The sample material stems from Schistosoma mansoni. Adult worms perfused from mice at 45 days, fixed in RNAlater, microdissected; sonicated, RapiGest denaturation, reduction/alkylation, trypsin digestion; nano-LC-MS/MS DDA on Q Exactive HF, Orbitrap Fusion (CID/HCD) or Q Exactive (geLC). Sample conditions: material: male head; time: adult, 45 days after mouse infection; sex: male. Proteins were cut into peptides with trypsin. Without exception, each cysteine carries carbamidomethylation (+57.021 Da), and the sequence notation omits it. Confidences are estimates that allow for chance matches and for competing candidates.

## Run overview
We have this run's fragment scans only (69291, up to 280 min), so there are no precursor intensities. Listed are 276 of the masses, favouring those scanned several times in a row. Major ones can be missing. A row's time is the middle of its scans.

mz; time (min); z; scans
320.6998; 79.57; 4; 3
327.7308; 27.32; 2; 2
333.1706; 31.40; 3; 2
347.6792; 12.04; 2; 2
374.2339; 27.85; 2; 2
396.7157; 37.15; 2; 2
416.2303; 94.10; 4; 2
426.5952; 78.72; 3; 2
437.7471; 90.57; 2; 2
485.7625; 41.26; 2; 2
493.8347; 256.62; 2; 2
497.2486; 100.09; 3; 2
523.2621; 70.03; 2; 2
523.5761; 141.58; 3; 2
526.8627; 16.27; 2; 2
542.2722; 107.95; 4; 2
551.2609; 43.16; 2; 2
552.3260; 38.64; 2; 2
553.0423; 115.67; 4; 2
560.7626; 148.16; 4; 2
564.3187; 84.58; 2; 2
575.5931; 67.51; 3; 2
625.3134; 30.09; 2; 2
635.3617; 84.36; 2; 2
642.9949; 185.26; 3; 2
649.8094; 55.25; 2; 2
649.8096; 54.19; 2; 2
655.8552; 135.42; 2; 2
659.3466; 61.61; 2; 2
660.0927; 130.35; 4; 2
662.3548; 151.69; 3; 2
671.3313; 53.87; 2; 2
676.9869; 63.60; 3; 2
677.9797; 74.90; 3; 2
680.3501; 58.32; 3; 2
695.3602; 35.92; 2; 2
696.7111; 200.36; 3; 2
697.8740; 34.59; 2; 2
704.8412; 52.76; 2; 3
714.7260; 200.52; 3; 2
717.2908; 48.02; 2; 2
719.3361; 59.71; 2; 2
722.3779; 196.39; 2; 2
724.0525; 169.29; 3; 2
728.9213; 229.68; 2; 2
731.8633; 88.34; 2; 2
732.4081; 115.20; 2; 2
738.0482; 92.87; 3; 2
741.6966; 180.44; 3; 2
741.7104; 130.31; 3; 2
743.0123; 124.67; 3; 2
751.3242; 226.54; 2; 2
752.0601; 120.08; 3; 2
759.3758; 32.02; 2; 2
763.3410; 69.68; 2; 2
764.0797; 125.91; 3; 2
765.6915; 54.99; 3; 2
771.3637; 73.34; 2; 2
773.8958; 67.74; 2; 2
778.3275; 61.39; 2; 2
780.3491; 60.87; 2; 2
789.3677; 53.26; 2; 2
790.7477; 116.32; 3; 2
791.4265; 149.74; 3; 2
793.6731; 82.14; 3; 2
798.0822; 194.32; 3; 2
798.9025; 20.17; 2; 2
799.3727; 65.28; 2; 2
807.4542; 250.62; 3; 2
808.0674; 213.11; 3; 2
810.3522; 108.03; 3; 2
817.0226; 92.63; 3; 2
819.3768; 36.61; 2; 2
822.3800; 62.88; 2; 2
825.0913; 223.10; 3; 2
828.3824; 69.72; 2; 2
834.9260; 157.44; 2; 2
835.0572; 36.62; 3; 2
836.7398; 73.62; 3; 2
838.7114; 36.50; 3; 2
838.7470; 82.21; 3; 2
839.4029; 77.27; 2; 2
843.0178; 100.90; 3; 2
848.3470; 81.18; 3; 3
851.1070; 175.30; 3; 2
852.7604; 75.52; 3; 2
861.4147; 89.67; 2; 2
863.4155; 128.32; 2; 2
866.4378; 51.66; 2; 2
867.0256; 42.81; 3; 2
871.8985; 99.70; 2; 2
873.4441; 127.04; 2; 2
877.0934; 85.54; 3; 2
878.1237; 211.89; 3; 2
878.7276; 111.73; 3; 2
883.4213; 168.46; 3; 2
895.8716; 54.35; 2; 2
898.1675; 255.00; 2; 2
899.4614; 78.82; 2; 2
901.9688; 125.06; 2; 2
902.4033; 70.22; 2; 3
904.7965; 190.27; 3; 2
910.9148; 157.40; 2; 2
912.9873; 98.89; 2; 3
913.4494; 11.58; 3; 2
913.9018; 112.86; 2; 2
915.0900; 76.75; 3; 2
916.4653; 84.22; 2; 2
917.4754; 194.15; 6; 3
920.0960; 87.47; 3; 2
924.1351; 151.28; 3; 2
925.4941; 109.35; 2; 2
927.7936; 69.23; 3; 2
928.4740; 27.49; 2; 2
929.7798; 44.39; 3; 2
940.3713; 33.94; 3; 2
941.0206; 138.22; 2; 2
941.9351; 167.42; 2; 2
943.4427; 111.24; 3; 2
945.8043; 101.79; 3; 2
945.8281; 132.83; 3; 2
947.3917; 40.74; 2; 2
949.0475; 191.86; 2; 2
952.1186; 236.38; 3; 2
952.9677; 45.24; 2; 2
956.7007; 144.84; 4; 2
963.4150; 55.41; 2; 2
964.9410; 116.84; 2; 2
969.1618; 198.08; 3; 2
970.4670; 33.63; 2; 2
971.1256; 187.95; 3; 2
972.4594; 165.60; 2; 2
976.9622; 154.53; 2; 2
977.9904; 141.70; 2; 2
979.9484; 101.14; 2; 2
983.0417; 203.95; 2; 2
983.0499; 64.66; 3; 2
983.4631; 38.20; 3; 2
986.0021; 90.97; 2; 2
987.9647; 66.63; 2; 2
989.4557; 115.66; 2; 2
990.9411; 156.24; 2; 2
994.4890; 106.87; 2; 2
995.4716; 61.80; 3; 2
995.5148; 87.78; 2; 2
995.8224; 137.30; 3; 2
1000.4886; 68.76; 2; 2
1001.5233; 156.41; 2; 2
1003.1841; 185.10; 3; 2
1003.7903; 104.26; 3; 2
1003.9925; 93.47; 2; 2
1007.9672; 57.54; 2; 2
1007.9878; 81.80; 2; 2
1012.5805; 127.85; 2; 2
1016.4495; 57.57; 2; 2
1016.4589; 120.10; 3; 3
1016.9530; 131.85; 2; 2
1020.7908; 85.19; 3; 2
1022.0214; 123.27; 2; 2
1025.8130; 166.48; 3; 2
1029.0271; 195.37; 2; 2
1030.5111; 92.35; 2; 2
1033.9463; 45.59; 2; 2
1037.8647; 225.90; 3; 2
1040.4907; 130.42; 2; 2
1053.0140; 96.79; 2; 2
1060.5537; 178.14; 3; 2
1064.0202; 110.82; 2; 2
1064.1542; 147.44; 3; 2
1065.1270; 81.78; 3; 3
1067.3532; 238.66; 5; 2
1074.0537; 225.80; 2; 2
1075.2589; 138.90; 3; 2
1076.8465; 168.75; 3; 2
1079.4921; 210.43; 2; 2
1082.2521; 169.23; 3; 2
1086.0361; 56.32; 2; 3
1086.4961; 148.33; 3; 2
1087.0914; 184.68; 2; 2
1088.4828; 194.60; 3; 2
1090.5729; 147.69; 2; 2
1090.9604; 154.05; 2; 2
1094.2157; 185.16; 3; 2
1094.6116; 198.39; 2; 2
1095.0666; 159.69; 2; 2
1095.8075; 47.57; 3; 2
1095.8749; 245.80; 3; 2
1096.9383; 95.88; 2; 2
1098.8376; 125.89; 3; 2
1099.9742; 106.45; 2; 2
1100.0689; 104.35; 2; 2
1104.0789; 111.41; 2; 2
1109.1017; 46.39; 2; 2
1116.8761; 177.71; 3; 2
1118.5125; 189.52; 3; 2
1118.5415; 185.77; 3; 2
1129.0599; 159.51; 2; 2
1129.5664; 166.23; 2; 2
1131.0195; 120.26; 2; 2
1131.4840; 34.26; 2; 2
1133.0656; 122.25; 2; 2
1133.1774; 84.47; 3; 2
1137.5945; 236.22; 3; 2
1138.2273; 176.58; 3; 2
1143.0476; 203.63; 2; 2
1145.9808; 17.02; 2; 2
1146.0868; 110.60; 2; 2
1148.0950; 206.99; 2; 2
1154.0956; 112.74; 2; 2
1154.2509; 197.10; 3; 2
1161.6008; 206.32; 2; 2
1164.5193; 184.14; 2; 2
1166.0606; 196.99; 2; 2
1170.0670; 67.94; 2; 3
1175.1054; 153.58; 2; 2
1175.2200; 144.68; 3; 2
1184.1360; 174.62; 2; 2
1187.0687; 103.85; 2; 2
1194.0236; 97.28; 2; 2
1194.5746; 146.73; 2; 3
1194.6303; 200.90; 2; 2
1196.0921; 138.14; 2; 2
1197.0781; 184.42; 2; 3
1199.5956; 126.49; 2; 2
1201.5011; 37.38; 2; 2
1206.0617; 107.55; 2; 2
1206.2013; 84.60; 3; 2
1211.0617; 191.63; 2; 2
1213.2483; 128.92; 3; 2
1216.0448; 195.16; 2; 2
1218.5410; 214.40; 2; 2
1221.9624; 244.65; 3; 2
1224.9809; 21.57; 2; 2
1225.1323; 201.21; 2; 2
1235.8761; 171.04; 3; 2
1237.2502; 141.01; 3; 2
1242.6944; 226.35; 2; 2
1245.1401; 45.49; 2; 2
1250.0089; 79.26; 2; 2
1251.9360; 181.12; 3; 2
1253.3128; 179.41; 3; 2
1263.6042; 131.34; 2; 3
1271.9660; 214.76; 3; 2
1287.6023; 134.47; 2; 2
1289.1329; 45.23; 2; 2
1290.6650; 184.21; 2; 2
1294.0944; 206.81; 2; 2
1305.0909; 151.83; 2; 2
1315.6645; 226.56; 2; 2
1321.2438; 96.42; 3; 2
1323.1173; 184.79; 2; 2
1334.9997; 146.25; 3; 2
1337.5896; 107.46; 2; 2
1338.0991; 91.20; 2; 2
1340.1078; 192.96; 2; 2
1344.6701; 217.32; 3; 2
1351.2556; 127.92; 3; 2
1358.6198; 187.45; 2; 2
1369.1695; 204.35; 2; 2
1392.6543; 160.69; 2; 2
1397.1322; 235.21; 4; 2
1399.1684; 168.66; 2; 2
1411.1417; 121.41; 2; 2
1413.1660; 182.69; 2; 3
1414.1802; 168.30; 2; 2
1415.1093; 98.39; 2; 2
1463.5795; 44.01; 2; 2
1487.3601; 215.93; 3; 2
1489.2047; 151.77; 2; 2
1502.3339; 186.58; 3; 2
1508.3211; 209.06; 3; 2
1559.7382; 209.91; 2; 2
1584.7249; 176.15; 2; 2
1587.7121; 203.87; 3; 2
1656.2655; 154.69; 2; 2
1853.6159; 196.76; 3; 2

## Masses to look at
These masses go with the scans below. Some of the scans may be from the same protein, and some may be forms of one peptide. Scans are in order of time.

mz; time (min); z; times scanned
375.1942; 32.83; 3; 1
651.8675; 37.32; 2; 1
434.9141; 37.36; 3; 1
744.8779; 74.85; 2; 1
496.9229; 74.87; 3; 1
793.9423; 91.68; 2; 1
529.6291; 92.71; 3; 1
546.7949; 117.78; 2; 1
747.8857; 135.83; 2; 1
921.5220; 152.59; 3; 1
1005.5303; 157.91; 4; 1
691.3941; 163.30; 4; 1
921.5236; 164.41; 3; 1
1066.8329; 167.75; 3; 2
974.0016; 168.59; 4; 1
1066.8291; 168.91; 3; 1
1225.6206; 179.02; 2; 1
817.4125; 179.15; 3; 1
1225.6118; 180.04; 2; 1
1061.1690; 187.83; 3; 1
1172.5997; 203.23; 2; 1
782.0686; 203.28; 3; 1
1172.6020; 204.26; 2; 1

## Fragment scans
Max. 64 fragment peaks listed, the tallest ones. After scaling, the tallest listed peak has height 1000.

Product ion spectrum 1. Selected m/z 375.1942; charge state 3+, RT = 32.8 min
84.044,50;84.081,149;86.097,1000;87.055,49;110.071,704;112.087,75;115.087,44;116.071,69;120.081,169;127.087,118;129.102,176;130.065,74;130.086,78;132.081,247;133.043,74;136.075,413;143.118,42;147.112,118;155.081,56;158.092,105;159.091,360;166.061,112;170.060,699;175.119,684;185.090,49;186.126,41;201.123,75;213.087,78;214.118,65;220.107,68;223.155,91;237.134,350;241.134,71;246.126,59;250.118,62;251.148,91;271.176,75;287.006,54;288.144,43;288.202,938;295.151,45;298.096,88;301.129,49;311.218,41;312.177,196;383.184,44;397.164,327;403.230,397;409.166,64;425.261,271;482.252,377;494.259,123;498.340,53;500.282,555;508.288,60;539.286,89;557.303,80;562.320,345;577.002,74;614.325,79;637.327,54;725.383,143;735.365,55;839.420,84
Fragment assignments:
| m/z | ion |
|---|---|
| 175.119 | y1 +R |
| 288.202 | y2 +L |
| 403.230 | y3 +D |
| 500.282 | y4 +P |
| 557.303 | y5 +G |
| 614.325 | y6 +G |
| 237.134 | b2 +VH |
| 397.164 | b3 +C |
| 158.092 | y1-NH3 |
| 271.176 | y2-NH3 |
| 127.087 | internal GP-CO |
| 155.081 | internal GP |
| 185.090 | internal PD-CO |
| 213.087 | internal PD |
| 298.096 | internal HC |
| 86.097 | immonium L/I |
| 110.071 | immonium H |
| 112.087 | immonium R-NH3 |
| 133.043 | immonium C(cam) |
Sequences that fit:
- VHCLGGPDLR, 0.99
Protein: H(+)-transporting two-sector ATPase (A0A3Q0KP48)

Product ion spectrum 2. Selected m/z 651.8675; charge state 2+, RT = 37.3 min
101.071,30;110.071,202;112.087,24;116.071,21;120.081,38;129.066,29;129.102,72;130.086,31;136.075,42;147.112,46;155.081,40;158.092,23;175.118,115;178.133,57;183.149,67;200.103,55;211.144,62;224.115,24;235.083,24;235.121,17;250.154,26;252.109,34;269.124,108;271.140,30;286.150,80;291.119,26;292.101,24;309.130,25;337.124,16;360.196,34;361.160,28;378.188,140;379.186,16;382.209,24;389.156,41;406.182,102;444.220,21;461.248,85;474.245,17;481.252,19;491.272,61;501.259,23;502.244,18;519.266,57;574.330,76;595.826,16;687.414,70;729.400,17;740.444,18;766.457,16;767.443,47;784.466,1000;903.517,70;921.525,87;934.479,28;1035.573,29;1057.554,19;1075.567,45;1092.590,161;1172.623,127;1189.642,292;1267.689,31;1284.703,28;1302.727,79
Fragment assignments:
| m/z | ion |
|---|---|
| 175.118 | y1 +R |
| 360.196 | y3 +GQ |
| 461.248 | y4 +T |
| 574.330 | y5 +L |
| 687.414 | y6 +L |
| 784.466 | y7 +P |
| 921.525 | y8 +H |
| 1035.573 | y9 +N |
| 1092.590 | y10 +G |
| 1189.642 | y11 +P |
| 211.144 | b2 +LP |
| 382.209 | b4 +GN |
| 519.266 | b5 +H |
| 729.400 | b7 +PL |
| 158.092 | y1-NH3 |
| 286.150 | y2-NH3 |
| 444.220 | y4-NH3 |
| 766.457 | y7-H2O |
| 767.443 | y7-NH3 |
| 903.517 | y8-H2O |
| 1075.567 | y10-NH3 |
| 1172.623 | y11-NH3 |
| 250.154 | b3-H2O |
| 501.259 | b5-H2O |
| 502.244 | b5-NH3 |
| 183.149 | a2 |
| 491.272 | a5 |
| 1302.727 | p |
| 155.081 | internal PG |
| 224.115 | internal NH-CO |
| 235.121 | internal HP |
| 252.109 | internal NH |
| 269.124 | internal PGN |
| 309.130 | internal GNH |
| 406.182 | internal PGNH |
| 101.071 | immonium Q |
| 110.071 | immonium H |
| 112.087 | immonium R-NH3 |
Sequences that fit:
- LPGNHPLLTGQR, 0.99
Protein: H(+)-transporting two-sector ATPase (A0A3Q0KP48)

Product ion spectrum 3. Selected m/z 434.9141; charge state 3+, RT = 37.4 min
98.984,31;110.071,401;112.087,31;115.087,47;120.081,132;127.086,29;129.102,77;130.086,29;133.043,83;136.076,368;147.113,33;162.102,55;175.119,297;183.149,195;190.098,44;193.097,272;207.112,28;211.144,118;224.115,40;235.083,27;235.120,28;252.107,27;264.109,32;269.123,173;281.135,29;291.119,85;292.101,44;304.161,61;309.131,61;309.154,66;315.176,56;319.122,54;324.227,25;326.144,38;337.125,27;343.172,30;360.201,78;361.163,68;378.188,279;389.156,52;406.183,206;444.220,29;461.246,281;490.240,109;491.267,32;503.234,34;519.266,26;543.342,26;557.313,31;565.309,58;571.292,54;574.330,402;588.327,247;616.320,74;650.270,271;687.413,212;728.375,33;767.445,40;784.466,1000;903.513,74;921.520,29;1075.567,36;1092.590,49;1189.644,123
Same neutral mass as scan 2, at another charge and at about the same time. Recurring here: scan 2's y3, y4, y5, y6, y7, y8, y10 and y11.
Fragment assignments:
| m/z | ion |
|---|---|
| 175.119 | y1 +R |
| 360.201 | y3 +GQ |
| 461.246 | y4 +T |
| 574.330 | y5 +L |
| 687.413 | y6 +L |
| 784.466 | y7 +P |
| 921.520 | y8 +H |
| 1092.590 | y10 +GN |
| 1189.644 | y11 +P |
| 211.144 | b2 +LP |
| 519.266 | b5 +GNH |
| 616.320 | b6 +P |
| 343.172 | y3-NH3 |
| 444.220 | y4-NH3 |
| 767.445 | y7-NH3 |
| 903.513 | y8-H2O |
| 1075.567 | y10-NH3 |
| 183.149 | a2 |
| 588.327 | a6 |
| 224.115 | internal NH-CO |
| 235.120 | internal HP |
| 252.107 | internal NH |
| 269.123 | internal PGN |
| 309.131 | internal GNH |
| 324.227 | internal PLL |
| 406.183 | internal PGNH |
| 503.234 | internal PGNHP |
| 110.071 | immonium H |
| 112.087 | immonium R-NH3 |
Sequences that fit:
- LPGNHPLLTGQR, 0.99
Protein: H(+)-transporting two-sector ATPase (A0A3Q0KP48)

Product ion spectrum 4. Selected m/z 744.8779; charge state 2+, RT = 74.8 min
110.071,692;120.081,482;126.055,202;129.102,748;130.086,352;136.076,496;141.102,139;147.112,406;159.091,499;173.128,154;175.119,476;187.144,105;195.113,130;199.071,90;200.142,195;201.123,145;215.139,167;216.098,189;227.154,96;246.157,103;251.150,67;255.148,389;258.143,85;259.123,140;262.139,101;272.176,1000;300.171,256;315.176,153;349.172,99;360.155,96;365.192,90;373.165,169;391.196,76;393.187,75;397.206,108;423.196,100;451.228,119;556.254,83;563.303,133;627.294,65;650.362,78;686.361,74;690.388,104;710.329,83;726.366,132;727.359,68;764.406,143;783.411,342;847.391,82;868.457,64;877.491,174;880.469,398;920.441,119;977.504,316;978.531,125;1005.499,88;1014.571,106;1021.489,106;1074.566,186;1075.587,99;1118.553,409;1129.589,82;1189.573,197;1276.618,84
Fragment assignments:
| m/z | ion |
|---|---|
| 147.112 | y1 +K |
| 262.139 | y2 +D |
| 349.172 | y3 +S |
| 563.303 | y5 +TL |
| 726.366 | y6 +Y |
| 920.441 | y8 +GH |
| 1021.489 | y9 +T |
| 1118.553 | y10 +P |
| 1189.573 | y11 +A |
| 300.171 | b2 +WI |
| 129.102 | y1-H2O |
| 130.086 | y1-NH3 |
| 272.176 | a2 |
| 393.187 | internal PTGH |
| 556.254 | internal PTGHY |
| 110.071 | immonium H |
| 136.076 | immonium Y |
| 159.091 | immonium W |
Sequences that fit:
- WIAPTGHYTLSDK, 0.99
Protein: H(+)-transporting two-sector ATPase (A0A3Q0KP48)

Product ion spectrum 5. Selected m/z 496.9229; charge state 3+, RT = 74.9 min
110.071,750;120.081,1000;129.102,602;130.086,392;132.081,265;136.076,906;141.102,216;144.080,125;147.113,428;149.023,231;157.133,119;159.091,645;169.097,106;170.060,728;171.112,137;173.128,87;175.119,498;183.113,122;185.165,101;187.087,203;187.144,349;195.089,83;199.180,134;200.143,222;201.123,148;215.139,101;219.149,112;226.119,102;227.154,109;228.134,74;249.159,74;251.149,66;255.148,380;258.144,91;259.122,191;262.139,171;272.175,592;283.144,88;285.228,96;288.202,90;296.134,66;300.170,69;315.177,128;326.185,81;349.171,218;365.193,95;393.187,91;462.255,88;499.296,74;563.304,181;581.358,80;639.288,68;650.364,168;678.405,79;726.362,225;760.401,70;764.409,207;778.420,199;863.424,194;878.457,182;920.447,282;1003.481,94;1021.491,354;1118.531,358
The same neutral mass as scan 4, in a different charge state and at about the same time. The peaks in common include that scan's b2, y1, y2, y3, y5, y6, y8 and y9.
Fragment assignments:
| m/z | ion |
|---|---|
| 147.113 | y1 +K |
| 262.139 | y2 +D |
| 349.171 | y3 +S |
| 462.255 | y4 +L |
| 563.304 | y5 +T |
| 726.362 | y6 +Y |
| 863.424 | y7 +H |
| 920.447 | y8 +G |
| 1021.491 | y9 +T |
| 300.170 | b2 +WI |
| 129.102 | y1-H2O |
| 130.086 | y1-NH3 |
| 1003.481 | y9-H2O |
| 272.175 | a2 |
| 141.102 | internal AP-CO |
| 169.097 | internal AP |
| 173.128 | internal LS-CO |
| 183.113 | internal LS-H2O |
| 187.144 | internal TL-CO |
| 195.089 | internal GH |
| 201.123 | internal LS |
| 215.139 | internal TL |
| 296.134 | internal TGH |
| 393.187 | internal PTGH |
| 110.071 | immonium H |
| 136.076 | immonium Y |
| 159.091 | immonium W |
Sequences that fit:
- WIAPTGHYTLSDK, 0.99
Protein: H(+)-transporting two-sector ATPase (A0A3Q0KP48)

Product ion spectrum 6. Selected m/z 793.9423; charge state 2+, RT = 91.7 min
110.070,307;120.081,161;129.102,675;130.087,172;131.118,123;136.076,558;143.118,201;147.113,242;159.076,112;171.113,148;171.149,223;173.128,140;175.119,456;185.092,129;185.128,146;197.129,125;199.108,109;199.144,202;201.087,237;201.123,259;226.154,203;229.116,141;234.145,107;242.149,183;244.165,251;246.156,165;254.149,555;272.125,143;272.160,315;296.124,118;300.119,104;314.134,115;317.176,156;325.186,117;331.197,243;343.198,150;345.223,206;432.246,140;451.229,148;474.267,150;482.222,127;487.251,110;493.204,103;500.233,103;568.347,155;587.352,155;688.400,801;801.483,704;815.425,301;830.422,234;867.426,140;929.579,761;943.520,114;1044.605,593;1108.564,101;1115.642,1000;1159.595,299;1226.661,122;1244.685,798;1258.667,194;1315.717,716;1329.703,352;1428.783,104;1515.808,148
Fragment assignments:
| m/z | ion |
|---|---|
| 175.119 | y1 +R |
| 246.156 | y2 +A |
| 345.223 | y3 +V |
| 474.267 | y4 +E |
| 587.352 | y5 +L |
| 688.400 | y6 +T |
| 801.483 | y7 +I |
| 929.579 | y8 +K |
| 1044.605 | y9 +D |
| 1115.642 | y10 +A |
| 1244.685 | y11 +E |
| 1315.717 | y12 +A |
| 159.076 | b2 +AS |
| 272.160 | b3 +L |
| 343.198 | b4 +A |
| 254.149 | b3-H2O |
| 325.186 | b4-H2O |
| 244.165 | a3 |
| 143.118 | internal VA-CO |
| 171.113 | internal VA |
| 173.128 | internal SL-CO |
| 185.128 | internal LA |
| 201.087 | internal AE |
| 201.123 | internal SL |
| 229.116 | internal EV |
| 272.125 | internal AEA |
Sequences that fit:
- ASLAEADKITLEVAR, 0.99
Protein: H(+)-transporting two-sector ATPase (A0A3Q0KP48)

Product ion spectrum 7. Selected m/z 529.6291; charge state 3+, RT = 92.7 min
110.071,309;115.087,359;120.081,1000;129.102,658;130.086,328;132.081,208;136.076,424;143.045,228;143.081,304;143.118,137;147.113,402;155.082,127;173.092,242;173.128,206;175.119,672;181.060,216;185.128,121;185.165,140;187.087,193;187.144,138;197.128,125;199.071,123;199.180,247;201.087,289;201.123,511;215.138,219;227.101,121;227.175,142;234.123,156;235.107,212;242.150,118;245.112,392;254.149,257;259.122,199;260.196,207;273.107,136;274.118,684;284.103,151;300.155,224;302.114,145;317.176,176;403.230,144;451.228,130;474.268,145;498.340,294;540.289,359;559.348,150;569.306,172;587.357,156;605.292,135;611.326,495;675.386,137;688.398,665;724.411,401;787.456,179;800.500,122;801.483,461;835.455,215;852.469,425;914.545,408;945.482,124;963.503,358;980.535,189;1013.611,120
The same neutral mass as scan 6, in a different charge state. Shared peaks include that scan's y1, y4, y5, y6 and y7.
Fragment assignments:
| m/z | ion |
|---|---|
| 175.119 | y1 +R |
| 474.268 | y4 +EVA |
| 587.357 | y5 +L |
| 688.398 | y6 +T |
| 801.483 | y7 +I |
| 254.149 | b3-H2O |
Sequences that fit:
- ASLAEADKITLEVAR, 0.90
Protein: H(+)-transporting two-sector ATPase (A0A3Q0KP48)

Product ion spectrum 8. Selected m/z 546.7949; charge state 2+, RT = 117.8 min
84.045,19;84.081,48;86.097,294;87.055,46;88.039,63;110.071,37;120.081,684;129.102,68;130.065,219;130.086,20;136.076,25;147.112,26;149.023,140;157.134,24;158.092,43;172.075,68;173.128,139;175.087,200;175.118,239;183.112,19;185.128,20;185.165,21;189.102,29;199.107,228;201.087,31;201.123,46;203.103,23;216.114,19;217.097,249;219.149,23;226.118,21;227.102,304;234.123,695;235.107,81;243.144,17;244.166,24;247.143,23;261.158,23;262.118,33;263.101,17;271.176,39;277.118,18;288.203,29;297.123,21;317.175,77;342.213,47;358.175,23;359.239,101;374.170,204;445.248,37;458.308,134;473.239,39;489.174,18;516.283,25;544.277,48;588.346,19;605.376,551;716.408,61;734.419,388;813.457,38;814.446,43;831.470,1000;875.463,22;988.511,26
Fragment assignments:
| m/z | ion |
|---|---|
| 175.118 | y1 +R |
| 288.203 | y2 +L |
| 359.239 | y3 +A |
| 458.308 | y4 +V |
| 605.376 | y5 +F |
| 734.419 | y6 +E |
| 831.470 | y7 +P |
| 262.118 | b2 +NF |
| 158.092 | y1-NH3 |
| 271.176 | y2-NH3 |
| 342.213 | y3-NH3 |
| 588.346 | y5-NH3 |
| 716.408 | y6-H2O |
| 813.457 | y7-H2O |
| 814.446 | y7-NH3 |
| 87.055 | a1 |
| 234.123 | a2 |
| 157.134 | internal AL-CO |
| 185.128 | internal AL |
| 199.107 | internal PE-CO |
| 219.149 | internal FV-CO |
| 227.102 | internal PE |
| 247.143 | internal FV |
| 277.118 | internal EF |
| 374.170 | internal FPE |
| 473.239 | internal PEFV |
| 544.277 | internal PEFVA |
| 84.045 | immonium E-H2O |
| 86.097 | immonium L/I |
| 120.081 | immonium F |
Sequences that fit:
- NFPEFVALR, 0.99
Protein: H(+)-transporting two-sector ATPase (A0A3Q0KP48)

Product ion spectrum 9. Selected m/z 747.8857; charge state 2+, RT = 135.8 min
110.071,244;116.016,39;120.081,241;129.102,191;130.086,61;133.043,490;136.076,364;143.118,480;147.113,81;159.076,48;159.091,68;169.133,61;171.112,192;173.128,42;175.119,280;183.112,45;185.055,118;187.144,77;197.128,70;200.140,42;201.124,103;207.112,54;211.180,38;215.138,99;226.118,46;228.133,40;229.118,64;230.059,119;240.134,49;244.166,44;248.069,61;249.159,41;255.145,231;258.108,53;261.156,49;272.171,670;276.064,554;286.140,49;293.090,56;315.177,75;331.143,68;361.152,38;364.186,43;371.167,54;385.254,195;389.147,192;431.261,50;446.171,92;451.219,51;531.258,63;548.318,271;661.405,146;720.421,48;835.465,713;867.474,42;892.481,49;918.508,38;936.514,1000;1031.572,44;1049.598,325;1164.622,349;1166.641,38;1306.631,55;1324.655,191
Fragment assignments:
| m/z | ion |
|---|---|
| 175.119 | y1 +R |
| 272.171 | y2 +P |
| 385.254 | y3 +I |
| 548.318 | y4 +Y |
| 661.405 | y5 +I |
| 835.465 | y7 +SS |
| 936.514 | y8 +T |
| 1049.598 | y9 +L |
| 1164.622 | y10 +D |
| 1324.655 | y11 +C |
| 171.112 | b2 +GI |
| 331.143 | b3 +C |
| 446.171 | b4 +D |
| 255.145 | y2-NH3 |
| 918.508 | y8-H2O |
| 143.118 | a2 |
| 173.128 | internal SI-CO |
| 183.112 | internal SI-H2O |
| 187.144 | internal LT-CO |
| 197.128 | internal LT-H2O |
| 201.124 | internal SI |
| 215.138 | internal LT |
| 229.118 | internal DL |
| 248.069 | internal CD-CO |
| 276.064 | internal CD |
| 364.186 | internal SIY |
| 389.147 | internal ICD |
| 451.219 | internal SSIY |
| 133.043 | immonium C(cam) |
| 136.076 | immonium Y |
Sequences that fit:
- GICDLTSSIYIPR, 0.99
Protein: H(+)-transporting two-sector ATPase (A0A3Q0KP48)

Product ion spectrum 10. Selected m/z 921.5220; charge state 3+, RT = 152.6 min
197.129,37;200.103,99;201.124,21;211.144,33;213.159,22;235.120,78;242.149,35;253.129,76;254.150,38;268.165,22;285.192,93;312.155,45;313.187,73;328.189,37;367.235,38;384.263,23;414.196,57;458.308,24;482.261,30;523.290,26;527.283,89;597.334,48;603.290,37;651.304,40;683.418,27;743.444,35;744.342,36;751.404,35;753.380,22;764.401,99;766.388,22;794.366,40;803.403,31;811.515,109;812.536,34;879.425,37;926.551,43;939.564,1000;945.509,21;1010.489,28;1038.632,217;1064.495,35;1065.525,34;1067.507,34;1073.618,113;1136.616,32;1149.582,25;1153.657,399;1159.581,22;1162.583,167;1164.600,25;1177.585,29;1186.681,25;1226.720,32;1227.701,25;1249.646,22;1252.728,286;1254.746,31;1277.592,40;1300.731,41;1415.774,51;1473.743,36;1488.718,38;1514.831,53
Fragment assignments:
| m/z | ion |
|---|---|
| 811.515 | y7 |
| 926.551 | y8 +D |
| 1073.618 | y9 +F |
| 1186.681 | y10 +I |
| 1300.731 | y11 +N |
| 683.418 | b7 |
| 1136.616 | b12 |
Sequences that fit:
- TGKPLSVELGPGIVNNIFDGIQRPLK, 0.90
Protein: H(+)-transporting two-sector ATPase (A0A3Q0KP48)
Likely also present: LGHDVELQDGILPVDPSVDGQLYQR, 3+, precursor 921.80. Ions: y6 764.401, b10 1064.495, y10 1162.583, b11 1177.585, y13 1473.743

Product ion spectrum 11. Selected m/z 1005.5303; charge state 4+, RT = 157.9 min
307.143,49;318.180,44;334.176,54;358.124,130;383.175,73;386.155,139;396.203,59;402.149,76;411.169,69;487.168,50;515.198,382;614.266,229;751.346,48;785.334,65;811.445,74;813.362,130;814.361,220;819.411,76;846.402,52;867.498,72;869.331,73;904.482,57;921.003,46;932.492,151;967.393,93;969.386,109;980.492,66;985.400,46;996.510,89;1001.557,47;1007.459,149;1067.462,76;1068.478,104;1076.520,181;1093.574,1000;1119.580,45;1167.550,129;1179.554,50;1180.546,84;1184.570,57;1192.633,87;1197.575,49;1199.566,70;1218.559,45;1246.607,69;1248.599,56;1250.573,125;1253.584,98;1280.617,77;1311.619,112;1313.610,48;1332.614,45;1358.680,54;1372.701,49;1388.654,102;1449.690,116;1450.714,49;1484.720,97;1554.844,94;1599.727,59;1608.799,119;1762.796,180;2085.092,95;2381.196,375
Fragment assignments:
| m/z | ion |
|---|---|
| 996.510 | y8 |
| 1093.574 | y9 +P |
| 1192.633 | y10 +V |
| 819.411 | b6 |
| 932.492 | b7 +I |
| 2381.196 | b22 |
| 318.180 | y5-NH3^2 |
| 811.445 | y14-NH3^2 |
| 334.176 | internal IYG |
Sequences that fit:
- KVEWEFIPTSGLKPGMHITGGDIYGIVPENTLVQHR, 0.60
- another sequence or form, 0.40
Protein: H(+)-transporting two-sector ATPase (A0A3Q0KP48), if the peptide is right

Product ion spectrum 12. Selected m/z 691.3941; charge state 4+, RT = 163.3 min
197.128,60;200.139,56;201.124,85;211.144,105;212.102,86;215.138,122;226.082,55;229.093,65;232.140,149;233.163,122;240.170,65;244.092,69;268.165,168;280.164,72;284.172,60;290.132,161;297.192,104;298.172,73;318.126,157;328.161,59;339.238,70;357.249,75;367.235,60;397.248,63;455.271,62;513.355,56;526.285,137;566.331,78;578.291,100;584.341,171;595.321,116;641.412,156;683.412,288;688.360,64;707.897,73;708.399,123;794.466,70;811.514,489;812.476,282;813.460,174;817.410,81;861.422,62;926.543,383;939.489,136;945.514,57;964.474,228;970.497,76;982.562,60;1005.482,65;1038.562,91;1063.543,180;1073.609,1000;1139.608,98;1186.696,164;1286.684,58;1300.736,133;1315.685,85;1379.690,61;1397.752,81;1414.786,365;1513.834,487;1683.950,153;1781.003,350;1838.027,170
Same neutral mass as scan 10, at another charge, but 11 min later. Shared peaks include scan 10's b7, y7, y8, y9, y10 and y11.
Fragment assignments:
| m/z | ion |
|---|---|
| 357.249 | y3 +PLK |
| 513.355 | y4 +R |
| 641.412 | y5 +Q |
| 811.514 | y7 +GI |
| 926.543 | y8 +D |
| 1073.609 | y9 +F |
| 1186.696 | y10 +I |
| 1300.736 | y11 +N |
| 1414.786 | y12 +N |
| 707.897 | y12^2 |
| 1513.834 | y13 +V |
| 1683.950 | y15 +GI |
| 1781.003 | y16 +P |
| 1838.027 | y17 +G |
| 584.341 | b6 |
| 683.412 | b7 +V |
| 982.562 | b10 +ELG |
| 339.238 | y3-H2O |
| 1397.752 | y12-NH3 |
| 566.331 | b6-H2O |
| 201.124 | internal LS |
| 211.144 | internal PL |
| 212.102 | internal GPG |
| 229.093 | internal NN |
| 268.165 | internal LGP |
| 328.161 | internal VNN |
| 367.235 | internal PGIV |
| 397.248 | internal PLSV |
| 455.271 | internal GIQR |
| 526.285 | internal PLSVE |
| 595.321 | internal PGIVNN |
| 708.399 | y12^2 13C |
Sequences that fit:
- TGKPLSVELGPGIVNNIFDGIQRPLK, 0.99
Protein: H(+)-transporting two-sector ATPase (A0A3Q0KP48)

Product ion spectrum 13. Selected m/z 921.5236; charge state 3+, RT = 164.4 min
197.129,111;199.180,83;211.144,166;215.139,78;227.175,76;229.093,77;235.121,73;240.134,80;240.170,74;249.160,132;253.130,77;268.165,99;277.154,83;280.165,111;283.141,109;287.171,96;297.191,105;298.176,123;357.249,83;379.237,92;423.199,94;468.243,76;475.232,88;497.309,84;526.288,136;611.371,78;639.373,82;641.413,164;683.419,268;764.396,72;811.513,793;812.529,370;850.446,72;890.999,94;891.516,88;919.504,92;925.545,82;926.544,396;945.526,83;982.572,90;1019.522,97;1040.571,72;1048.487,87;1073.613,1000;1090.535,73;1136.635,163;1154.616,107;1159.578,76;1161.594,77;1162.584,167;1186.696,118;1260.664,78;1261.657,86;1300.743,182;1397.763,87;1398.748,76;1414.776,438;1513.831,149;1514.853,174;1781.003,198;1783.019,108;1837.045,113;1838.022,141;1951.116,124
The same neutral mass as scan 12, at another charge. The peaks in common include that scan's y8, y9, y10, y11, y12, y13, y16 and y17.
Fragment assignments:
| m/z | ion |
|---|---|
| 357.249 | y3 +PLK |
| 641.413 | y5 +QR |
| 811.513 | y7 +GI |
| 926.544 | y8 +D |
| 1073.613 | y9 +F |
| 1186.696 | y10 +I |
| 1300.743 | y11 +N |
| 1414.776 | y12 +N |
| 1513.831 | y13 +V |
| 1781.003 | y16 +PGI |
| 890.999 | y16^2 |
| 1838.022 | y17 +G |
| 919.504 | y17^2 |
| 1951.116 | y18 +L |
| 1040.571 | y19^2 +E |
| 287.171 | b3 +TGK |
| 497.309 | b5 +PL |
| 249.160 | b5^2 |
| 683.419 | b7 +SV |
| 925.545 | b9 +EL |
| 982.572 | b10 +G |
| 1136.635 | b12 +PG |
| 1837.045 | b18 |
| 1397.763 | y12-NH3 |
| 211.144 | internal PL |
| 229.093 | internal NN |
| 268.165 | internal LGP |
| 280.165 | internal PLS-H2O |
| 298.176 | internal PLS |
| 526.288 | internal PLSVE |
| 639.373 | internal PLSVEL |
Sequences that fit:
- TGKPLSVELGPGIVNNIFDGIQRPLK, 0.99
Protein: H(+)-transporting two-sector ATPase (A0A3Q0KP48)

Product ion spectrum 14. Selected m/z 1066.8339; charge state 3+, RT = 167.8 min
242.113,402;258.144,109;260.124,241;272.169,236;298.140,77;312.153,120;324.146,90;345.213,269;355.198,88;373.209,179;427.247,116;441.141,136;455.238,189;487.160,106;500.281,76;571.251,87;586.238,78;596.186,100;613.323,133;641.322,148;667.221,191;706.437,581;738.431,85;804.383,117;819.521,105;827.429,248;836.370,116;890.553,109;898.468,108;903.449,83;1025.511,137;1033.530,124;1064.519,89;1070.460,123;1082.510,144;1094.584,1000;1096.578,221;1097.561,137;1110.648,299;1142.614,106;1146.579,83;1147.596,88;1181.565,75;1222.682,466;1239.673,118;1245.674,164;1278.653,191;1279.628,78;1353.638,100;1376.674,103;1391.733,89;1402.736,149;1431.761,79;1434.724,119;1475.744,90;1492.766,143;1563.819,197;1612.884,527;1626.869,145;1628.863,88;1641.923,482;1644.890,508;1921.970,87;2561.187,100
Fragment assignments: -
Sequences that fit: not identified

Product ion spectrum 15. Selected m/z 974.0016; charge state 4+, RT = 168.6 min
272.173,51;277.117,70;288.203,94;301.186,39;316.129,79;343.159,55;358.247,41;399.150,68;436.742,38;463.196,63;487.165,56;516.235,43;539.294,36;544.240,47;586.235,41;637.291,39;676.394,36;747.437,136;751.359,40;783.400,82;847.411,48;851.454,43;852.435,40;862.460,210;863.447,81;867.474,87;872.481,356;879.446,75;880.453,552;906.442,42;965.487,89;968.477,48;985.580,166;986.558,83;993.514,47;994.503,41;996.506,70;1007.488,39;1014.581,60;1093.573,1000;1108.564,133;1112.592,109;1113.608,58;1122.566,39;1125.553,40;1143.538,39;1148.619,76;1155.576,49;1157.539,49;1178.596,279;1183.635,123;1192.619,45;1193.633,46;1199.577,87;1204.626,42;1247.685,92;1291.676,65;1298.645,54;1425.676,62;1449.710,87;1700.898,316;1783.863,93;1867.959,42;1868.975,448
Fragment assignments:
| m/z | ion |
|---|---|
| 539.294 | y4 |
| 867.474 | y7 +NTL |
| 996.506 | y8 +E |
| 1093.573 | y9 +P |
| 1192.619 | y10 +V |
| 1867.959 | y17 |
| 544.240 | b4 |
| 1868.975 | y17 13C |
Sequences that fit:
- VEWEFIPTSGLKPGMHITGGDIYGIVPENTLVQHR via the M+2 peak, 0.60
- another sequence or form, 0.40
Protein: H(+)-transporting two-sector ATPase (A0A3Q0KP48), if the peptide is right

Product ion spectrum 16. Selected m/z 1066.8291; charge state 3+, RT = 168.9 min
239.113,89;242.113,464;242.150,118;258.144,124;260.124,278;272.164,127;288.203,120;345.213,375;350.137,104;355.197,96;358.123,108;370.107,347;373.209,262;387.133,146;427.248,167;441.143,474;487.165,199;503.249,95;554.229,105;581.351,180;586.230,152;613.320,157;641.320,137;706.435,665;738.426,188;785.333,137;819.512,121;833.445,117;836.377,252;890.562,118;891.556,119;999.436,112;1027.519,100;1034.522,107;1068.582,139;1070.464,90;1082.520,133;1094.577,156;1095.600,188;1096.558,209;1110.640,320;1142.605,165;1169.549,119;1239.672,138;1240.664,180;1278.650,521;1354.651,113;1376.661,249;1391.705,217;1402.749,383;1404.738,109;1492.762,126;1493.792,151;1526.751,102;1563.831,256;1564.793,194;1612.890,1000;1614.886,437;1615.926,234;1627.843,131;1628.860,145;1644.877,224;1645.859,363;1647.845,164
Fragment assignments:
| m/z | ion |
|---|---|
| 1096.558 | y10 |
| 999.436 | b8 |
| 1070.464 | b9 +A |
| 1169.549 | b10 +V |
| 836.377 | y16-NH3^2 |
Sequences that fit:
- ESHYGYVYAVSGPVVTASSM(+15.99)AGSAMYELVR via the M+1 peak, 0.30
- LTPEELEQLNDDFDPDNSLLPPSQRCR, 0.10
- another sequence or form, 0.60
Different peptides fit this precursor.
Protein: H(+)-transporting two-sector ATPase (A0A3Q0KP48), if the peptide is right

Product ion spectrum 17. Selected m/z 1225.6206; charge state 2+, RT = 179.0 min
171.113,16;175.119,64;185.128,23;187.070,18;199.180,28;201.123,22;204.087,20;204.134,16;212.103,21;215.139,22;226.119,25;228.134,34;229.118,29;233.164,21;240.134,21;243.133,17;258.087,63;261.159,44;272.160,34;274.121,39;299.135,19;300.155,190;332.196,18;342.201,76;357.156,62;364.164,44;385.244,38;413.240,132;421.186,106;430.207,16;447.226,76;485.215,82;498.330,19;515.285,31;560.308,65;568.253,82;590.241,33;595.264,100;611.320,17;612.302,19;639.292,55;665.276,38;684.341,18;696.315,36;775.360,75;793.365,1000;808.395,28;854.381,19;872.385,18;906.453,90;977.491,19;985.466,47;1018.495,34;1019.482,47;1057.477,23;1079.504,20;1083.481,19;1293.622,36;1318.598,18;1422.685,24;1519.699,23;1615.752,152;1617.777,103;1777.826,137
Fragment assignments:
| m/z | ion |
|---|---|
| 204.134 | y2 +GK |
| 364.164 | y3 +C |
| 421.186 | y4 +G |
| 568.253 | y5 +F |
| 639.292 | y6 +A |
| 696.315 | y7 +G |
| 793.365 | y8 +P |
| 906.453 | y9 +I |
| 977.491 | y10 +A |
| 1293.622 | y14 |
| 1777.826 | y18 |
| 342.201 | b3 +ILD |
| 413.240 | b4 +A |
| 199.180 | a2 |
| 385.244 | a4 |
| 185.128 | internal AL |
| 187.070 | internal DA |
| 201.123 | internal LD-CO |
| 226.119 | internal PGA |
| 228.134 | internal VQ |
| 229.118 | internal LD |
| 233.164 | internal LF-CO |
| 261.159 | internal LF |
| 300.155 | internal LDA |
| 332.196 | internal ALF |
| 357.156 | internal PCV |
| 430.207 | internal PGAFG |
| 447.226 | internal DALF |
| 485.215 | internal PCVQ |
| 590.241 | internal PGAFGC |
Sequences that fit:
- ILDALFPCVQGGTTAIPGAFGCGK, 0.90
Protein: H(+)-transporting two-sector ATPase (A0A3Q0KP48)

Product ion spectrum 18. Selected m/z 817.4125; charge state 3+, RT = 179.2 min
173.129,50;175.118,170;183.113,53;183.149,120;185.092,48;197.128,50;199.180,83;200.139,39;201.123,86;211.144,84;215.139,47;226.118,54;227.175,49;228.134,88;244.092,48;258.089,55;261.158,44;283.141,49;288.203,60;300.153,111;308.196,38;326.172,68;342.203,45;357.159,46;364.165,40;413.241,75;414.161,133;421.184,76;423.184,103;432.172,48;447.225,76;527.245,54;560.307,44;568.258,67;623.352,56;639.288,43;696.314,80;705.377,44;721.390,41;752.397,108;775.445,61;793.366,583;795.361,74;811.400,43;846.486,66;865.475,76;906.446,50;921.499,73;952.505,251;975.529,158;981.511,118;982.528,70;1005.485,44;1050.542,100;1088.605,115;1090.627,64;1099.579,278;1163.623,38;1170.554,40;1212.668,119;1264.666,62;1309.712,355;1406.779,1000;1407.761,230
Same neutral mass as scan 17, at another charge and at about the same time. Shared peaks include that scan's b4, y3, y4, y5, y6, y7, y8 and y9.
Fragment assignments:
| m/z | ion |
|---|---|
| 364.165 | y3 +CGK |
| 421.184 | y4 +G |
| 568.258 | y5 +F |
| 639.288 | y6 +A |
| 696.314 | y7 +G |
| 793.366 | y8 +P |
| 906.446 | y9 +I |
| 227.175 | b2 +IL |
| 342.203 | b3 +D |
| 413.241 | b4 +A |
| 199.180 | a2 |
| 811.400 | p-H2O^3 |
Sequences that fit:
- ILDALFPCVQGGTTAIPGAFGCGK, 0.90
Protein: H(+)-transporting two-sector ATPase (A0A3Q0KP48)

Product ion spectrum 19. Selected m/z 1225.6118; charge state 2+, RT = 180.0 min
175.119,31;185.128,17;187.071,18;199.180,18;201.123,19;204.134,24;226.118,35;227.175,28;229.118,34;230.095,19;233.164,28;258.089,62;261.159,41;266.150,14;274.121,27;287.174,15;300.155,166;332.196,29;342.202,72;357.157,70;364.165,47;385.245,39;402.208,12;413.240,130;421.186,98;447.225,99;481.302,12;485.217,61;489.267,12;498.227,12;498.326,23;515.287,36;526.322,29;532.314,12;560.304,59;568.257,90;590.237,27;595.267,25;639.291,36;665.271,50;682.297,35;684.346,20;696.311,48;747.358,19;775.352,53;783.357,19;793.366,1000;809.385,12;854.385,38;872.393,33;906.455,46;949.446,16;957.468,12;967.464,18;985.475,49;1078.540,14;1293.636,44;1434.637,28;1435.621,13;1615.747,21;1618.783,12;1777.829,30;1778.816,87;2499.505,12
The same neutral mass as scan 18, in a different charge state. Recurring here: scan 18's b4, y3, y4, y5, y6, y7, y8 and y9.
Fragment assignments:
| m/z | ion |
|---|---|
| 204.134 | y2 +GK |
| 364.165 | y3 +C |
| 421.186 | y4 +G |
| 568.257 | y5 +F |
| 639.291 | y6 +A |
| 696.311 | y7 +G |
| 793.366 | y8 +P |
| 906.455 | y9 +I |
| 1078.540 | y11 +TA |
| 1293.636 | y14 +GGT |
| 1777.829 | y18 |
| 227.175 | b2 +IL |
| 342.202 | b3 +D |
| 413.240 | b4 +A |
| 526.322 | b5 +L |
| 199.180 | a2 |
| 385.245 | a4 |
| 498.326 | a5 |
| 185.128 | internal AL |
| 187.071 | internal DA |
| 201.123 | internal LD-CO |
| 226.118 | internal PGA |
| 229.118 | internal LD |
| 230.095 | internal PC-CO |
| 233.164 | internal LF-CO |
| 258.089 | internal PC |
| 261.159 | internal LF |
| 300.155 | internal LDA |
| 332.196 | internal ALF |
| 357.157 | internal PCV |
| 447.225 | internal DALF |
| 485.217 | internal PCVQ |
| 590.237 | internal PGAFGC |
Sequences that fit:
- ILDALFPCVQGGTTAIPGAFGCGK, 0.99
Protein: H(+)-transporting two-sector ATPase (A0A3Q0KP48)

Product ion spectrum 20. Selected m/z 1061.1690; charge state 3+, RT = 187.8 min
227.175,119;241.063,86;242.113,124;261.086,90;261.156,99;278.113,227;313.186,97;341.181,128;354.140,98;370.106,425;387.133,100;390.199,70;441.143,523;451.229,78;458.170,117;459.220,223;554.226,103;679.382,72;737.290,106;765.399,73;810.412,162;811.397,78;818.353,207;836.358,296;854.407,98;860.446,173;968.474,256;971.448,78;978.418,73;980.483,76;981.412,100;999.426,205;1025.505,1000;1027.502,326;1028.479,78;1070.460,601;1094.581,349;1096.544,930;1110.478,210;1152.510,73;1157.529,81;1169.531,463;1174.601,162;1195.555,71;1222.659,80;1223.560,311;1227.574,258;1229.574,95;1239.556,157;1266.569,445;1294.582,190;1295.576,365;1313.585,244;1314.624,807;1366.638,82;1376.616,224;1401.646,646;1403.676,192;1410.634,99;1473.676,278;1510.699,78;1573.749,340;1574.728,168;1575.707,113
Fragment assignments:
| m/z | ion |
|---|---|
| 679.382 | y5 |
| 810.412 | y6 +M |
| 968.474 | y8 +SA |
| 1025.505 | y9 +G |
| 1096.544 | y10 +A |
| 1227.574 | y11 +M |
| 1314.624 | y12 +S |
| 1401.646 | y13 +S |
| 1573.749 | y15 +TA |
| 354.140 | b3 +ESH |
| 737.290 | b6 +YGY |
| 836.358 | b7 +V |
| 999.426 | b8 +Y |
| 1070.460 | b9 +A |
| 1169.531 | b10 +V |
| 1313.585 | b12 +SG |
| 1410.634 | b13 +P |
| 818.353 | b7-H2O |
| 981.412 | b8-H2O |
| 1295.576 | b12-H2O |
| 242.113 | internal SGP |
| 341.181 | internal VSGP |
Sequences that fit:
- ESHYGYVYAVSGPVVTASSMAGSAMYELVR, 0.99
Protein: H(+)-transporting two-sector ATPase (A0A3Q0KP48)

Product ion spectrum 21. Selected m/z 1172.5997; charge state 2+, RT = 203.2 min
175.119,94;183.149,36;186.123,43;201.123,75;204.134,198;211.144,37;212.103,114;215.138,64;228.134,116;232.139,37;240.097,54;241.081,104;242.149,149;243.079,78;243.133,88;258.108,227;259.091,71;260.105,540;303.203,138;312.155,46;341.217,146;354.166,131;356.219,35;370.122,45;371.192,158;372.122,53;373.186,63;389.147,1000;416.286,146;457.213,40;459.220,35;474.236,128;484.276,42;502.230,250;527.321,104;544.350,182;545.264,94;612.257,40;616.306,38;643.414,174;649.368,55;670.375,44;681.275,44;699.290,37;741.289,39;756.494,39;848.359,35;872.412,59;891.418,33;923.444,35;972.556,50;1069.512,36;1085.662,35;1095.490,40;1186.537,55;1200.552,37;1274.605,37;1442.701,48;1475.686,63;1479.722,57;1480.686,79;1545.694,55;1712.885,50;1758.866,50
Fragment assignments:
| m/z | ion |
|---|---|
| 204.134 | y2 +GK |
| 303.203 | y3 +V |
| 416.286 | y4 +L |
| 544.350 | y5 +Q |
| 643.414 | y6 +V |
| 756.494 | y7 +I |
| 972.556 | y9 +SE |
| 1085.662 | y10 +L |
| 260.105 | b2 +MQ |
| 389.147 | b3 +E |
| 502.230 | b4 +I |
| 872.412 | b7 +LQE |
| 186.123 | y2-H2O |
| 527.321 | y5-NH3 |
| 1712.885 | y15-NH3 |
| 243.079 | b2-NH3 |
| 372.122 | b3-NH3 |
| 474.236 | a4 |
| 201.123 | internal LS |
| 215.138 | internal EI-CO |
| 228.134 | internal VQ |
| 240.097 | internal QE-H2O |
| 241.081 | internal EE-H2O |
| 242.149 | internal LQ |
| 243.133 | internal EI |
| 258.108 | internal QE |
| 259.091 | internal EE |
| 341.217 | internal IVQ |
| 356.219 | internal EIL |
| 371.192 | internal QEI |
| 484.276 | internal QEIL |
Sequences that fit:
- MQEILQEEEELSEIVQLVGK, 0.99
Protein: H(+)-transporting two-sector ATPase (A0A3Q0KP48)

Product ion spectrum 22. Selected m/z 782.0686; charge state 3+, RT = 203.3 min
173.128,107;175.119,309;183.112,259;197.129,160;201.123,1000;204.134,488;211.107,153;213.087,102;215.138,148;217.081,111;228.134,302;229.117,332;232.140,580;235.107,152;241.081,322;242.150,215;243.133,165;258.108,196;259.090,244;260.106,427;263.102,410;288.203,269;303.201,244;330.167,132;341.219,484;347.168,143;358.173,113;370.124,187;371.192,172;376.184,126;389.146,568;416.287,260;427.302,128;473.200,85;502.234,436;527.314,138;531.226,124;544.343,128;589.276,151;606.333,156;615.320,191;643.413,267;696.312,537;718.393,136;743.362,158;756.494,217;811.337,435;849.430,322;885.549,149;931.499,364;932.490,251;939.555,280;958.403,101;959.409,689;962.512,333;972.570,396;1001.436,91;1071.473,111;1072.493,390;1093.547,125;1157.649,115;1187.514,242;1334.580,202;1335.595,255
Same neutral mass as scan 21, at another charge and at about the same time. Shared peaks include that scan's b4, y2, y3, y4, y5, y6, y7 and y9.
Fragment assignments:
| m/z | ion |
|---|---|
| 204.134 | y2 +GK |
| 303.201 | y3 +V |
| 416.287 | y4 +L |
| 544.343 | y5 +Q |
| 643.413 | y6 +V |
| 756.494 | y7 +I |
| 885.549 | y8 +E |
| 972.570 | y9 +S |
| 260.106 | b2 +MQ |
| 389.146 | b3 +E |
| 502.234 | b4 +I |
| 615.320 | b5 +L |
| 743.362 | b6 +Q |
| 527.314 | y5-NH3 |
| 330.167 | internal ELS |
| 341.219 | internal IVQ |
| 371.192 | internal QEI |
Sequences that fit:
- MQEILQEEEELSEIVQLVGK, 0.99
Protein: H(+)-transporting two-sector ATPase (A0A3Q0KP48)

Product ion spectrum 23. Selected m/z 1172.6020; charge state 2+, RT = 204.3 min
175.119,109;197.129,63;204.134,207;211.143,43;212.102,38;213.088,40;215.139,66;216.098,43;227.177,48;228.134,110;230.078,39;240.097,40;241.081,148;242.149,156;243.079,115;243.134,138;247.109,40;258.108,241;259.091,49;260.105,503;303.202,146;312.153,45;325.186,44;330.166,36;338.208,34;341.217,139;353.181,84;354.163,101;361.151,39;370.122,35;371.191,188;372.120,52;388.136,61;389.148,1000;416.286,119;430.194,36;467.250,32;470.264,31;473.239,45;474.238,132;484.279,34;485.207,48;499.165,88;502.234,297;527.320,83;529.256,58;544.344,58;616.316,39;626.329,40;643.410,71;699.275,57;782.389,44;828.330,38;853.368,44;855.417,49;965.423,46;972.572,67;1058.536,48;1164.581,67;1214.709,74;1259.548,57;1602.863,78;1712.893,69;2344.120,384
The same precursor as scan 21. Shared peaks include that scan's b3, b4, y2, y3, y4, y5, y6 and y9.
Fragment assignments:
| m/z | ion |
|---|---|
| 204.134 | y2 +GK |
| 303.202 | y3 +V |
| 416.286 | y4 +L |
| 544.344 | y5 +Q |
| 643.410 | y6 +V |
| 972.572 | y9 +SEI |
| 1214.709 | y11 +EL |
| 260.105 | b2 +MQ |
| 389.148 | b3 +E |
| 502.234 | b4 +I |
| 1259.548 | b10 |
| 527.320 | y5-NH3 |
| 243.079 | b2-NH3 |
| 372.120 | b3-NH3 |
| 485.207 | b4-NH3 |
| 361.151 | a3 |
| 474.238 | a4 |
| 215.139 | internal EI-CO |
| 227.177 | internal IL |
| 228.134 | internal VQ |
| 240.097 | internal QE-H2O |
| 241.081 | internal EE-H2O |
| 242.149 | internal LQ |
| 243.134 | internal EI |
| 258.108 | internal QE |
| 259.091 | internal EE |
| 312.153 | internal ELS-H2O |
| 330.166 | internal ELS |
| 341.217 | internal IVQ |
| 353.181 | internal QEI-H2O |
| 370.122 | internal EEE-H2O |
| 371.191 | internal QEI |
| 388.136 | internal EEE |
| 470.264 | internal EIVQ |
| 484.279 | internal QEIL |
Sequences that fit:
- MQEILQEEEELSEIVQLVGK, 0.99
Protein: H(+)-transporting two-sector ATPase (A0A3Q0KP48)

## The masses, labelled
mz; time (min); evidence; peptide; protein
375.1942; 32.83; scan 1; VHCLGGPDLR; H(+)-transporting two-sector ATPase (A0A3Q0KP48)
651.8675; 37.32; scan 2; LPGNHPLLTGQR; H(+)-transporting two-sector ATPase (A0A3Q0KP48)
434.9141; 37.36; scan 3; LPGNHPLLTGQR; H(+)-transporting two-sector ATPase (A0A3Q0KP48)
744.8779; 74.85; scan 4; WIAPTGHYTLSDK; H(+)-transporting two-sector ATPase (A0A3Q0KP48)
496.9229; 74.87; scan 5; WIAPTGHYTLSDK; H(+)-transporting two-sector ATPase (A0A3Q0KP48)
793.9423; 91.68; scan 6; ASLAEADKITLEVAR; H(+)-transporting two-sector ATPase (A0A3Q0KP48)
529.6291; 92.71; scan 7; ASLAEADKITLEVAR; H(+)-transporting two-sector ATPase (A0A3Q0KP48)
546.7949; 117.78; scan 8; NFPEFVALR; H(+)-transporting two-sector ATPase (A0A3Q0KP48)
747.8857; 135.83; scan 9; GICDLTSSIYIPR; H(+)-transporting two-sector ATPase (A0A3Q0KP48)
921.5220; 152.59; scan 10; TGKPLSVELGPGIVNNIFDGIQRPLK; H(+)-transporting two-sector ATPase (A0A3Q0KP48)
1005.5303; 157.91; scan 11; KVEWEFIPTSGLKPGMHITGGDIYGIVPENTLVQHR (uncertain); H(+)-transporting two-sector ATPase (A0A3Q0KP48), if the peptide is right
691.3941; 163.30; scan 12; TGKPLSVELGPGIVNNIFDGIQRPLK; H(+)-transporting two-sector ATPase (A0A3Q0KP48)
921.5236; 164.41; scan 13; TGKPLSVELGPGIVNNIFDGIQRPLK; H(+)-transporting two-sector ATPase (A0A3Q0KP48)
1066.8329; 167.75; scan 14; no label; -
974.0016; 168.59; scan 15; VEWEFIPTSGLKPGMHITGGDIYGIVPENTLVQHR via the M+2 peak (uncertain); H(+)-transporting two-sector ATPase (A0A3Q0KP48), if the peptide is right
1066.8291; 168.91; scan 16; ESHYGYVYAVSGPVVTASSM(+15.99)AGSAMYELVR via the M+1 peak (only a guess); H(+)-transporting two-sector ATPase (A0A3Q0KP48), if the peptide is right
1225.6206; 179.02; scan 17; ILDALFPCVQGGTTAIPGAFGCGK; H(+)-transporting two-sector ATPase (A0A3Q0KP48)
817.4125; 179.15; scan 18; ILDALFPCVQGGTTAIPGAFGCGK; H(+)-transporting two-sector ATPase (A0A3Q0KP48)
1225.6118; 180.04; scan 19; ILDALFPCVQGGTTAIPGAFGCGK; H(+)-transporting two-sector ATPase (A0A3Q0KP48)
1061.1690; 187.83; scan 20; ESHYGYVYAVSGPVVTASSMAGSAMYELVR; H(+)-transporting two-sector ATPase (A0A3Q0KP48)
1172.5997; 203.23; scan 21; MQEILQEEEELSEIVQLVGK; H(+)-transporting two-sector ATPase (A0A3Q0KP48)
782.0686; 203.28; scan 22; MQEILQEEEELSEIVQLVGK; H(+)-transporting two-sector ATPase (A0A3Q0KP48)
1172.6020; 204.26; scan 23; MQEILQEEEELSEIVQLVGK; H(+)-transporting two-sector ATPase (A0A3Q0KP48)

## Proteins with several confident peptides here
- Scans 1, 2, 3, 4, 5, 6, 7, 8, 9, 10, 12, 13, 17, 18, 19, 20, 21, 22 and 23: 10 peptides of H(+)-transporting two-sector ATPase (A0A3Q0KP48). These scans cover residues 16-45, 83-121, 179-191, 222-257, 393-402, 470-478 and 481-515 of its 620 residues. Scans 11, 15 and 16 may belong here too.